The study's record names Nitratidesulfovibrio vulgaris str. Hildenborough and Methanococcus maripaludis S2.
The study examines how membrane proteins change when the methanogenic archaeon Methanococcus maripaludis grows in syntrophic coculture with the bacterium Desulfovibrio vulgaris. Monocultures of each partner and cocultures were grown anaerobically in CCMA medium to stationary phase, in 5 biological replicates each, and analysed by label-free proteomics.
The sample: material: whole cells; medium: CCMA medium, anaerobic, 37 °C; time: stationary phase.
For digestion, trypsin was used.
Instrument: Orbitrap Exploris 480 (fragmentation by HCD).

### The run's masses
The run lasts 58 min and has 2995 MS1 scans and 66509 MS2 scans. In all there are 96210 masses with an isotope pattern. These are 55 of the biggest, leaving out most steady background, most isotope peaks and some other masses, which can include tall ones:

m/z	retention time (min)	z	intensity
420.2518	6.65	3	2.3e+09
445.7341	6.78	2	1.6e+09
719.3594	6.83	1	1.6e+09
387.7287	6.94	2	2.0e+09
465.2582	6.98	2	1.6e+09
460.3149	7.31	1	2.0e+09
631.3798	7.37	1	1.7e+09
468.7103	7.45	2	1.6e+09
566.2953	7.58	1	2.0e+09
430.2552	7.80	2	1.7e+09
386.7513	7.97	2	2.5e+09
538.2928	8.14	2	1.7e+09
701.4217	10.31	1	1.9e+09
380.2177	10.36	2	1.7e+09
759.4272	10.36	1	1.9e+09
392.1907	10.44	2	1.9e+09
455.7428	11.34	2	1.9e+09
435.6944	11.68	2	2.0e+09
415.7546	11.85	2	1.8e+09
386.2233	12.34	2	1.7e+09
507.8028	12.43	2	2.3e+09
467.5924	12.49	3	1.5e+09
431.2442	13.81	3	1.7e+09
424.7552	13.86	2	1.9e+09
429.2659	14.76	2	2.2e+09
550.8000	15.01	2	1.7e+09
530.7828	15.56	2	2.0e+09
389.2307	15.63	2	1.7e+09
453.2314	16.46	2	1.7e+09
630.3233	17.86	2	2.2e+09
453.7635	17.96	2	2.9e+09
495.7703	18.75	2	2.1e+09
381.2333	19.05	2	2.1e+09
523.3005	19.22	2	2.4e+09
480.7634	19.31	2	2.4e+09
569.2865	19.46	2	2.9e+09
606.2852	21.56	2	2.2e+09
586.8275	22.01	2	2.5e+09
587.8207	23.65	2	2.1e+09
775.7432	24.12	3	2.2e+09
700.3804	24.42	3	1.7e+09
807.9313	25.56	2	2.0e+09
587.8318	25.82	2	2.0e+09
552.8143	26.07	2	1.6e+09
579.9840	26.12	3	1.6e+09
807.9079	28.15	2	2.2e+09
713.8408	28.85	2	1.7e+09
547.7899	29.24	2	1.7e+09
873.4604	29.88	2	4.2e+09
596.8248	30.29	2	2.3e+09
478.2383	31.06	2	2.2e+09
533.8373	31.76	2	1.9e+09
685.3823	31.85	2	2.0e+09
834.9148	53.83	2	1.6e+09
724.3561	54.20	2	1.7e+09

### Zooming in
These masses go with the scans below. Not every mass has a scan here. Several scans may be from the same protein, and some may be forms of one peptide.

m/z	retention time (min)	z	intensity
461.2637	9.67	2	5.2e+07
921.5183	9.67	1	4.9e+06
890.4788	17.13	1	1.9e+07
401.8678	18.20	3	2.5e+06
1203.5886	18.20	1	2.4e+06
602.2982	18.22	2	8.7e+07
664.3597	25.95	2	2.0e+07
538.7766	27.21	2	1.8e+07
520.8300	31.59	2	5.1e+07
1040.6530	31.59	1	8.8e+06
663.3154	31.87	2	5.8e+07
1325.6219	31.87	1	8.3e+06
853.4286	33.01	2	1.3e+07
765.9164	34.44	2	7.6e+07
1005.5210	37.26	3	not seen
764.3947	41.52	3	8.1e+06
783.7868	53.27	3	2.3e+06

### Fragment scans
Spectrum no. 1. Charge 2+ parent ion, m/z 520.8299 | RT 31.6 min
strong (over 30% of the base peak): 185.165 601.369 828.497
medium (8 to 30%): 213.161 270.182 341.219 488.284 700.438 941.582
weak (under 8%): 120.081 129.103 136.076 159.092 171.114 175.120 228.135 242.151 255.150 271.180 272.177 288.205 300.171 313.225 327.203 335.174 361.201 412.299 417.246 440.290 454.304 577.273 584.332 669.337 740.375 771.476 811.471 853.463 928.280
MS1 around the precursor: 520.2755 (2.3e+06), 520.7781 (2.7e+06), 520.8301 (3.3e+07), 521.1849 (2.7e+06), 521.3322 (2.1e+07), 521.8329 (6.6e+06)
Peak assignments: 828.497 -> y8, 185.165 -> a2, 601.369 -> y5, 700.438 -> y6, 213.161 -> b2, 488.284 -> y4, 270.182 -> b3, 941.582 -> y9, 341.219 -> b4, 771.476 -> y7, 288.205 -> y2, 313.225 -> a4, 175.120 -> y1, 242.151 -> internal LGA, 228.135 -> internal GAV, 417.246 -> y3, 171.114 -> internal LG, 440.290 -> b5, 271.180 -> y2-NH3, 811.471 -> y8-NH3
Leading candidate: VLGAVIAELR
Estimated probability: 99%
Next best: -
From: protein-glutamate O-methyltransferase (cheR-2, Q72AC1, Nitratidesulfovibrio vulgaris)

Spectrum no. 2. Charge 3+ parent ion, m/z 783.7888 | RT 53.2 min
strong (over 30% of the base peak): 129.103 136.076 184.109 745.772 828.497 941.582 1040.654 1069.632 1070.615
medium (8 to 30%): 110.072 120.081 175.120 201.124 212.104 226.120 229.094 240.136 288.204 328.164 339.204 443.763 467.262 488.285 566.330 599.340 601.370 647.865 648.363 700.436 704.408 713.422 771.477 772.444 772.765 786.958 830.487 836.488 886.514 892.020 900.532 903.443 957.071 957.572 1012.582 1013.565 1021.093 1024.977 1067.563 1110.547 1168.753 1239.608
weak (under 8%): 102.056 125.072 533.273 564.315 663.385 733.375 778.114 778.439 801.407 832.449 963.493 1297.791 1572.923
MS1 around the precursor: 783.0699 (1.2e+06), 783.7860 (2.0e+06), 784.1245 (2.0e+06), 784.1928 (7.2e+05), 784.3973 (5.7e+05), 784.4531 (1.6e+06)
Against scan 1, the neutral mass is about 1308.70 Da heavier. Recurring here: scan 1's y1, y2, y4, y5, y6, y7, y8 and y9.
Peak assignments: 828.497 -> y8, 1069.632 -> y19²⁺, 941.582 -> y9, 184.109 -> a2, 745.772 -> y20³⁺, 1040.654 -> y10, 957.572 -> y17²⁺ 13C, 120.081 -> imm(F), 601.370 -> y5, 713.422 -> y13²⁺, 212.104 -> b2, 771.477 -> y7, 226.120 -> internal PQ, 288.204 -> y2, 900.532 -> y16²⁺, 957.071 -> y17²⁺, 700.436 -> y6, 175.120 -> y1, 488.285 -> y4, 786.958 -> y14²⁺, 1021.093 -> y18²⁺, 566.330 -> internal PQLQV, 467.262 -> internal PQLQ, 892.020 -> y16-NH3²⁺, 1012.582 -> y18-NH3²⁺, 836.488 -> y15²⁺, 1168.753 -> y11, 339.204 -> internal PQL, 533.273 -> b5-NH3, 102.056 -> imm(E), 778.114 -> precursor-NH3³⁺, 663.385 -> internal PPQLQV, 778.439 -> y14-NH3²⁺, 1572.923 -> y14, 1297.791 -> y12, 564.315 -> internal PPQLQ
Leading candidate: NPPQLQVFQEKVLGAVIAELR
Estimated probability: 99%
Next best: -
From: protein-glutamate O-methyltransferase (cheR-2, Q72AC1, Nitratidesulfovibrio vulgaris)

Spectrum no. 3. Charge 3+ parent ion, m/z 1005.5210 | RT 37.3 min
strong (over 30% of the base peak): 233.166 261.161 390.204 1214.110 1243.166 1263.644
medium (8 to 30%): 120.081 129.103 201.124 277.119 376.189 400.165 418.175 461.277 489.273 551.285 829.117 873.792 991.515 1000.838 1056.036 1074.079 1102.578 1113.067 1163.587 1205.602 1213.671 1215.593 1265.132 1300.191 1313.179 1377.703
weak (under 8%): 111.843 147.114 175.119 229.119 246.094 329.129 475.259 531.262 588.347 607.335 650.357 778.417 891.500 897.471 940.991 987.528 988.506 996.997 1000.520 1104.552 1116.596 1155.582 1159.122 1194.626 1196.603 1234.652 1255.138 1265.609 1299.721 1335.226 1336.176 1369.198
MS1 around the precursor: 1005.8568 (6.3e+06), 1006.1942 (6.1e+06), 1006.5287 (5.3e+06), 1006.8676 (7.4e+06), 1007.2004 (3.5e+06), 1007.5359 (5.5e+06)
Peak assignments: 1214.110 -> y20²⁺, 390.204 -> b3, 1263.644 -> y21²⁺, 233.166 -> a2, 261.161 -> b2, 489.273 -> b4, 120.081 -> imm(F), 1163.587 -> y19²⁺, 1313.179 -> y22²⁺, 1113.067 -> y18²⁺, 1377.703 -> y23²⁺, 991.515 -> y16²⁺, 1213.671 -> y10, 551.285 -> y4, 376.189 -> internal FEV, 277.119 -> internal FE, 129.103 -> y1-H2O, 1056.036 -> y17²⁺, 461.277 -> a4, 1205.602 -> y20-NH3²⁺, 201.124 -> internal VT, 650.357 -> y5, 229.119 -> internal EV, 1255.138 -> y21-NH3²⁺, 607.335 -> y10²⁺, 1116.596 -> y9, 588.347 -> b5, 1369.198 -> y23-NH3²⁺, 940.991 -> y15²⁺, 778.417 -> y6, 891.500 -> y7, 475.259 -> internal FEVV, 147.114 -> y1, 1104.552 -> y18-NH3²⁺, 897.471 -> y14²⁺
Leading candidate: LFEVVTTNETSFYRNPPQLQVFQEK
Estimated probability: 99%
Next best: -
From: protein-glutamate O-methyltransferase (cheR-2, Q72AC1, Nitratidesulfovibrio vulgaris)

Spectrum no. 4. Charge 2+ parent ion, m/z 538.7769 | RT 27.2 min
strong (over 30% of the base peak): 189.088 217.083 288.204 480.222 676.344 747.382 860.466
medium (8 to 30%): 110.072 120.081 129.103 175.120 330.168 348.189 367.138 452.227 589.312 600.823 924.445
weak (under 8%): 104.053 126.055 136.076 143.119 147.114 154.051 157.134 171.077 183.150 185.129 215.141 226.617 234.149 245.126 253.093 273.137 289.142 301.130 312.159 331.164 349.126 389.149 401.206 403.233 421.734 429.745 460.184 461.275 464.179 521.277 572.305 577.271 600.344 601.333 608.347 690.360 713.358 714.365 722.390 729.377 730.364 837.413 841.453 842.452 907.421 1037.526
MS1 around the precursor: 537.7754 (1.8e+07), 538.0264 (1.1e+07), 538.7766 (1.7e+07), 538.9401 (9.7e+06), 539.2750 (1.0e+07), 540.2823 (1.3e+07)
Peak assignments: 747.382 -> y6, 217.083 -> b2, 860.466 -> y7, 676.344 -> y5, 288.204 -> y2, 189.088 -> a2, 330.168 -> b3, 175.120 -> y1, 589.312 -> y4, 157.134 -> internal IA-CO, 403.233 -> y3, 185.129 -> internal IA, 729.377 -> y6-H2O, 842.452 -> y7-H2O, 401.206 -> b4, 312.159 -> b3-H2O, 460.184 -> internal ASWD, 389.149 -> internal SWD, 421.734 -> y7-H2O²⁺
Leading candidate: SEIASWDIR
Estimated probability: 99%
Next best: -
From: protein-glutamate O-methyltransferase (cheR-2, Q72AC1, Nitratidesulfovibrio vulgaris)
Another precursor seems to contribute: HDNIPLSDNFLNSK (3+, m/z 538.61): 147.114 -> y1, 253.093 -> b2, 348.189 -> y3, 367.138 -> b3, 461.275 -> y4, 480.222 -> b4, 577.271 -> b5, 608.347 -> y5, 690.360 -> b6, 722.390 -> y6, 837.413 -> y7, 924.445 -> y8, 1037.526 -> y9

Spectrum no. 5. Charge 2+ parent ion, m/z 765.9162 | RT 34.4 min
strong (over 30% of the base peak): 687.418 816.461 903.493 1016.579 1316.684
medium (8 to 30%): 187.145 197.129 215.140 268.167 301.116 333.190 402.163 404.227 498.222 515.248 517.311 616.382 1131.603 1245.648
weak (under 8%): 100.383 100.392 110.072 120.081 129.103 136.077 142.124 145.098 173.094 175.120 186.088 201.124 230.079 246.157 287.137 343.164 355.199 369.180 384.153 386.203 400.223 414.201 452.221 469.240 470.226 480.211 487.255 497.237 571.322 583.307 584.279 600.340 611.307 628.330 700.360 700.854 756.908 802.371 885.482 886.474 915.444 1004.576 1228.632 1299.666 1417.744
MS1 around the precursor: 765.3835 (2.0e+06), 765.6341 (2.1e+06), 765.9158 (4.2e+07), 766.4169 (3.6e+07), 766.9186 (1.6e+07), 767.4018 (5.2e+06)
Peak assignments: 903.493 -> y9, 1016.579 -> y10, 816.461 -> y8, 1316.684 -> y13, 687.418 -> y7, 517.311 -> y5, 1245.648 -> y12, 1131.603 -> y11, 404.227 -> y4, 616.382 -> y6, 215.140 -> b2, 187.145 -> a2, 197.129 -> b2-H2O, 515.248 -> b5, 268.167 -> b3-H2O, 301.116 -> internal AND, 333.190 -> y3, 402.163 -> internal TAND, 498.222 -> b5-NH3, 1417.744 -> y14, 497.237 -> b5-H2O, 175.120 -> y1, 343.164 -> internal NDL, 885.482 -> y9-H2O, 230.079 -> internal ND, 1299.666 -> y13-NH3, 173.094 -> internal TA, 756.908 -> precursor-H2O²⁺, 246.157 -> y2, 611.307 -> b6-NH3, 487.255 -> a5, 628.330 -> b6, 600.340 -> a6, 287.137 -> internal TAN, 400.223 -> b4, 186.088 -> internal AN, 886.474 -> y9-NH3, 915.444 -> b9, 1228.632 -> y12-NH3, 700.854 -> y14-NH3²⁺, 414.201 -> internal ANDL, 145.098 -> internal TA-CO, 700.360 -> y14-H2O²⁺, 201.124 -> internal LS
Leading candidate: ITANDLSEAVLASAR
Estimated probability: 99%
Next best: -
From: protein-glutamate O-methyltransferase (cheR-2, Q72AC1, Nitratidesulfovibrio vulgaris)

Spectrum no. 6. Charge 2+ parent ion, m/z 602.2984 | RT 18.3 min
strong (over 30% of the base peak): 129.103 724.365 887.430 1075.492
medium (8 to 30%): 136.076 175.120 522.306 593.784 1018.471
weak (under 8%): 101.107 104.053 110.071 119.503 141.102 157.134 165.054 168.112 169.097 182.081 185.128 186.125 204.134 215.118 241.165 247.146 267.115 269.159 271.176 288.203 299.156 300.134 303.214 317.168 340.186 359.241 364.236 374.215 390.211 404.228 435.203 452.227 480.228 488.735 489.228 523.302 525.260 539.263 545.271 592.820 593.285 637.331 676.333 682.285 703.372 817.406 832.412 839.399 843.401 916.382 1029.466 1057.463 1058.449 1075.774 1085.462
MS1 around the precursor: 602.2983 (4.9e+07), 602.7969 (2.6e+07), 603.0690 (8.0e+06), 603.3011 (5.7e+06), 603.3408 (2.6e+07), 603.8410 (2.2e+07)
Peak assignments: 1075.492 -> y9, 887.430 -> y7, 724.365 -> y6, 1018.471 -> y8, 522.306 -> y4, 593.784 -> precursor-NH3²⁺, 175.120 -> y1, 136.076 -> imm(Y), 682.285 -> b6, 637.331 -> y5, 317.168 -> b3, 186.125 -> b2, 480.228 -> b4, 101.107 -> a1, 299.156 -> b3-H2O, 593.285 -> precursor-H2O²⁺, 169.097 -> b2-NH3, 104.053 -> imm(M), 1029.466 -> b9, 168.112 -> b2-H2O, 916.382 -> b8, 271.176 -> y2-NH3, 359.241 -> y3, 288.203 -> y2, 157.134 -> internal AL-CO, 185.128 -> internal AL
Leading candidate: KGMYSDYALR
Estimated probability: 99%
Next best: -
From: protein-glutamate O-methyltransferase (cheR-2, Q72AC1, Nitratidesulfovibrio vulgaris)

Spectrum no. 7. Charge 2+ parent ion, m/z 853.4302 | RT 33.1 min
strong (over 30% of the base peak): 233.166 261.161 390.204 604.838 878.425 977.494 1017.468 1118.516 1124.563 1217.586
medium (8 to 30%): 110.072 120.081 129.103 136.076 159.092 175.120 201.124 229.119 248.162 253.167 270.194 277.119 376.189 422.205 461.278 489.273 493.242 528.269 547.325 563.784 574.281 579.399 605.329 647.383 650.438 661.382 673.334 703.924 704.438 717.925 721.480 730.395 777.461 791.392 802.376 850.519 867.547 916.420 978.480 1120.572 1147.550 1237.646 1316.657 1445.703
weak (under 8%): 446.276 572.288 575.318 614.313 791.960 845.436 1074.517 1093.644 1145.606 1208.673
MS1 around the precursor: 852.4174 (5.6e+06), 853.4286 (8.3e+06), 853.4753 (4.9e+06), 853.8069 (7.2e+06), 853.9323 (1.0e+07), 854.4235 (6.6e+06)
Compared with scan 3, this peptide measures about 1308.70 Da lighter. Shared peaks include that scan's b2, b3 and b4.
Peak assignments: 1118.516 -> y9, 1217.586 -> y10, 390.204 -> b3, 261.161 -> b2, 233.166 -> a2, 1017.468 -> y8, 489.273 -> b4, 120.081 -> imm(F), 916.420 -> y7, 1316.657 -> y11, 1445.703 -> y12, 376.189 -> internal FEV, 175.120 -> y1, 673.334 -> y5, 802.376 -> y6, 461.278 -> a4, 136.076 -> imm(Y), 572.288 -> y4
Leading candidate: LFEVVTTNETSFYR
Estimated probability: 99%
Next best: -
From: protein-glutamate O-methyltransferase (cheR-2, Q72AC1, Nitratidesulfovibrio vulgaris)
Another precursor seems to contribute: LRPLVAAEKDDLLFVSSEESAIR (3+, m/z 853.47): 270.194 -> b2, 446.276 -> y4, 575.318 -> y5, 579.399 -> b5, 650.438 -> b6, 721.480 -> b7, 791.392 -> y7, 850.519 -> b8, 878.425 -> y8, 977.494 -> y9, 1093.644 -> b10, 1124.563 -> y10, 1208.673 -> b11, 1237.646 -> y11

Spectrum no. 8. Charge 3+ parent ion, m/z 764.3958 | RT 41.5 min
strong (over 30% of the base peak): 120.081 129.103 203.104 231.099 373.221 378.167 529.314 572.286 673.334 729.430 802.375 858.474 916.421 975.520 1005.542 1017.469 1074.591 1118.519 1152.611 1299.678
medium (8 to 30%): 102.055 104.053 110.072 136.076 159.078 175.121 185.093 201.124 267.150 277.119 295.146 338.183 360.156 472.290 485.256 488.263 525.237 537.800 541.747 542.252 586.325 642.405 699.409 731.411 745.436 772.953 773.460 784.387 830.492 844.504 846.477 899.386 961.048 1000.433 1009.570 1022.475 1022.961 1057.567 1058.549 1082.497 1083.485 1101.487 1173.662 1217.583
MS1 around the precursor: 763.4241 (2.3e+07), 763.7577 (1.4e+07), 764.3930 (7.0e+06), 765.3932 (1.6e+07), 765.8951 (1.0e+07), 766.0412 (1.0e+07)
Relative to scan 7, this peptide measures about 585.32 Da heavier. The peaks in common include scan 7's y1, y4, y5, y6, y7, y8, y9 and y10. Moved by the same mass: that scan's b2 to 846.477 (b7 here), b3 to 975.520 (b8 here), b4 to 1074.591 (b9 here).
Peak assignments: 1118.519 -> y9, 231.099 -> b2, 916.421 -> y7, 975.520 -> b8, 1017.469 -> y8, 673.334 -> y5, 1074.591 -> b9, 203.104 -> a2, 120.081 -> imm(F), 802.375 -> y6, 572.286 -> y4, 1217.583 -> y10, 136.076 -> imm(Y), 175.121 -> y1, 1101.487 -> y9-NH3, 699.409 -> b6, 488.263 -> b8²⁺, 1173.662 -> b10, 537.800 -> b9²⁺, 846.477 -> b7, 485.256 -> y3, 201.124 -> internal VT, 1000.433 -> y8-NH3, 277.119 -> internal FE, 102.055 -> imm(E), 1057.567 -> b9-NH3, 899.386 -> y7-NH3, 338.183 -> y2, 586.325 -> b5
Leading candidate: TELNKLFEVVTTNETSFYR
Estimated probability: 99%
Next best: -
From: protein-glutamate O-methyltransferase (cheR-2, Q72AC1, Nitratidesulfovibrio vulgaris)
Another precursor seems to contribute: TEFFFESLGVPTR (2+, m/z 765.39): 373.221 -> y3, 378.167 -> b3, 472.290 -> y4, 525.237 -> b4, 529.314 -> y5, 729.430 -> y7, 858.474 -> y8, 1005.542 -> y9, 1152.611 -> y10, 1299.678 -> y11

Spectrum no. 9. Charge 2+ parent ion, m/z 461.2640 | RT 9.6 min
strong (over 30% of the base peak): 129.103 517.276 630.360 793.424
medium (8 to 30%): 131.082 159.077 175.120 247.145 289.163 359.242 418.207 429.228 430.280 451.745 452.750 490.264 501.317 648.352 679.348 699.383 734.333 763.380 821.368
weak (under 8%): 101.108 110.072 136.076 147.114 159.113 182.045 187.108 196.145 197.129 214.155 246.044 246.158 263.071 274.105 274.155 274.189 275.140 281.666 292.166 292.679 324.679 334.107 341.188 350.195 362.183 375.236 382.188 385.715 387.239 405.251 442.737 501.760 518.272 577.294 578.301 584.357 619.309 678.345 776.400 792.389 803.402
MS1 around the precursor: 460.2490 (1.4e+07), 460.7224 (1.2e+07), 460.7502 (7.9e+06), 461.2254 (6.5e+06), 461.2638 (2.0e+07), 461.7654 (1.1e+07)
Peak assignments: 793.424 -> y6, 630.360 -> y5, 517.276 -> y4, 289.163 -> y2, 175.120 -> y1, 452.750 -> precursor-NH3²⁺, 418.207 -> y3, 275.140 -> b2-NH3, 136.076 -> imm(Y), 101.108 -> a1, 292.166 -> b2, 387.239 -> b3-H2O, 405.251 -> b3, 274.155 -> b2-H2O, 776.400 -> y6-NH3
Leading candidate: KYLVENR
Estimated probability: 99%
Next best: -
From: protein-glutamate O-methyltransferase (cheR-2, Q72AC1, Nitratidesulfovibrio vulgaris)
Another precursor seems to contribute: SADM[+15.9949]AALAR (2+, m/z 461.23): 159.077 -> b2, 246.158 -> y2, 274.105 -> b3, 359.242 -> y3, 430.280 -> y4, 501.317 -> y5, 648.352 -> y6, 763.380 -> y7

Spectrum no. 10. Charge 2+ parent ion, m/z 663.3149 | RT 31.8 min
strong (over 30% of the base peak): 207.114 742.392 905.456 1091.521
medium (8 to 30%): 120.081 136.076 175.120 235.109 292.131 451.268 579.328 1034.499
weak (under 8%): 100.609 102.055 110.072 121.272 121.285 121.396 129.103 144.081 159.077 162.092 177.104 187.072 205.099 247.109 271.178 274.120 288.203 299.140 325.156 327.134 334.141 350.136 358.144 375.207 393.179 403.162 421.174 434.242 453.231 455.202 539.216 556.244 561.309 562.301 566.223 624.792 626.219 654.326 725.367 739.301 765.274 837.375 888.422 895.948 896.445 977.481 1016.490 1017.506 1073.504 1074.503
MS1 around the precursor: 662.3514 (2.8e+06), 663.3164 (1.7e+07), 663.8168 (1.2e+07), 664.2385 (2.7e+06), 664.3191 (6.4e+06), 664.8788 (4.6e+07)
Peak assignments: 207.114 -> a2, 1091.521 -> y8, 905.456 -> y6, 742.392 -> y5, 235.109 -> b2, 579.328 -> y4, 292.131 -> b3, 120.081 -> imm(F), 1034.499 -> y7, 451.268 -> y3, 136.076 -> imm(Y), 175.120 -> y1, 187.072 -> internal GE, 421.174 -> b4, 288.203 -> y2, 350.136 -> internal GEY, 1074.503 -> y8-NH3, 1073.504 -> y8-H2O, 334.141 -> internal FGE, 393.179 -> a4, 562.301 -> y4-NH3, 205.099 -> internal FG, 159.077 -> internal GE-CO, 274.120 -> b3-H2O, 403.162 -> b4-H2O, 102.055 -> imm(E), 566.223 -> b5-H2O, 434.242 -> y3-NH3, 888.422 -> y6-NH3, 453.231 -> y6²⁺, 271.178 -> y2-NH3, 725.367 -> y5-NH3, 299.140 -> internal YY-CO, 1016.490 -> y7-H2O, 327.134 -> internal YY, 177.104 -> internal FG-CO
Leading candidate: SFGEYYQYLR
Estimated probability: 99%
Next best: -
From: protein-glutamate O-methyltransferase (cheR-2, Q72AC1, Nitratidesulfovibrio vulgaris)

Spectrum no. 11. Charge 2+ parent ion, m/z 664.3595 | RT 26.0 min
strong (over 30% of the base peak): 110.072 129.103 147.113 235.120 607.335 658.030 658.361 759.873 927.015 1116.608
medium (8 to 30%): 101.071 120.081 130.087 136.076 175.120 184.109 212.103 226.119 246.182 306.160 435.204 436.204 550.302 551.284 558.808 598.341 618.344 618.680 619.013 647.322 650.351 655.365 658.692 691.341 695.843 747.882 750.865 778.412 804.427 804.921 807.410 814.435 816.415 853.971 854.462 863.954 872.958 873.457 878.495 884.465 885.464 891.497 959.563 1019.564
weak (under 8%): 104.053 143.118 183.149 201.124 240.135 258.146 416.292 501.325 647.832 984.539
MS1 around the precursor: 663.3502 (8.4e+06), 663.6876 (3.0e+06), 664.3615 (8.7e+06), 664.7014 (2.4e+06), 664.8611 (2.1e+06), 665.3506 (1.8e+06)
Compared with scan 2, this peptide measures about 1021.64 Da lighter. The peaks in common include that scan's b2. Shifted by that mass, divided by the ion's charge: that scan's y11 to 147.113 (y1 here), y14 to 551.284 (y4 here), y19²⁺ to 558.808 (y9²⁺ here).
Peak assignments: 129.103 -> y1-H2O, 607.335 -> y10²⁺, 1116.608 -> y9, 147.113 -> y1, 558.808 -> y9²⁺, 184.109 -> a2, 130.087 -> y1-NH3, 891.497 -> y7, 120.081 -> imm(F), 551.284 -> y4, 778.412 -> y6, 1019.564 -> y8, 650.351 -> y5, 212.103 -> b2, 101.071 -> imm(Q), 550.302 -> b5, 258.146 -> y2-H2O
Leading candidate: NPPQLQVFQEK
Estimated probability: 99%
Next best: -
From: protein-glutamate O-methyltransferase (cheR-2, Q72AC1, Nitratidesulfovibrio vulgaris)

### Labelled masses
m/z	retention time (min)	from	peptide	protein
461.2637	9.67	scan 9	KYLVENR	cheR-2
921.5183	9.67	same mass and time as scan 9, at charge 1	KYLVENR	cheR-2
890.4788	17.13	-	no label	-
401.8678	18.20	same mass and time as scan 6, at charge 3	KGMYSDYALR	cheR-2
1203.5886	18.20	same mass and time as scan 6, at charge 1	KGMYSDYALR	cheR-2
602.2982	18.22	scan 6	KGMYSDYALR	cheR-2
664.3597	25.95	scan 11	NPPQLQVFQEK	cheR-2
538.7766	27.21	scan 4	SEIASWDIR	cheR-2
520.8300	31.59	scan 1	VLGAVIAELR	cheR-2
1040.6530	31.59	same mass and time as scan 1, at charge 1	VLGAVIAELR	cheR-2
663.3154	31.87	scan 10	SFGEYYQYLR	cheR-2
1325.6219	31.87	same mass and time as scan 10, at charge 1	SFGEYYQYLR	cheR-2
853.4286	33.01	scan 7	LFEVVTTNETSFYR	cheR-2
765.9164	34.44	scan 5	ITANDLSEAVLASAR	cheR-2
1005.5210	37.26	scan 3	LFEVVTTNETSFYRNPPQLQVFQEK	cheR-2
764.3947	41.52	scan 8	TELNKLFEVVTTNETSFYR	cheR-2
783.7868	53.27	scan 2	NPPQLQVFQEKVLGAVIAELR	cheR-2

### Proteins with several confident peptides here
- Scans 1, 2, 3, 4, 5, 6, 7, 8, 9, 10 and 11: 11 peptides of protein-glutamate O-methyltransferase (cheR-2, Q72AC1, Nitratidesulfovibrio vulgaris). These scans cover residues 42-48, 60-69, 76-115 and 148-181 of its 292 residues.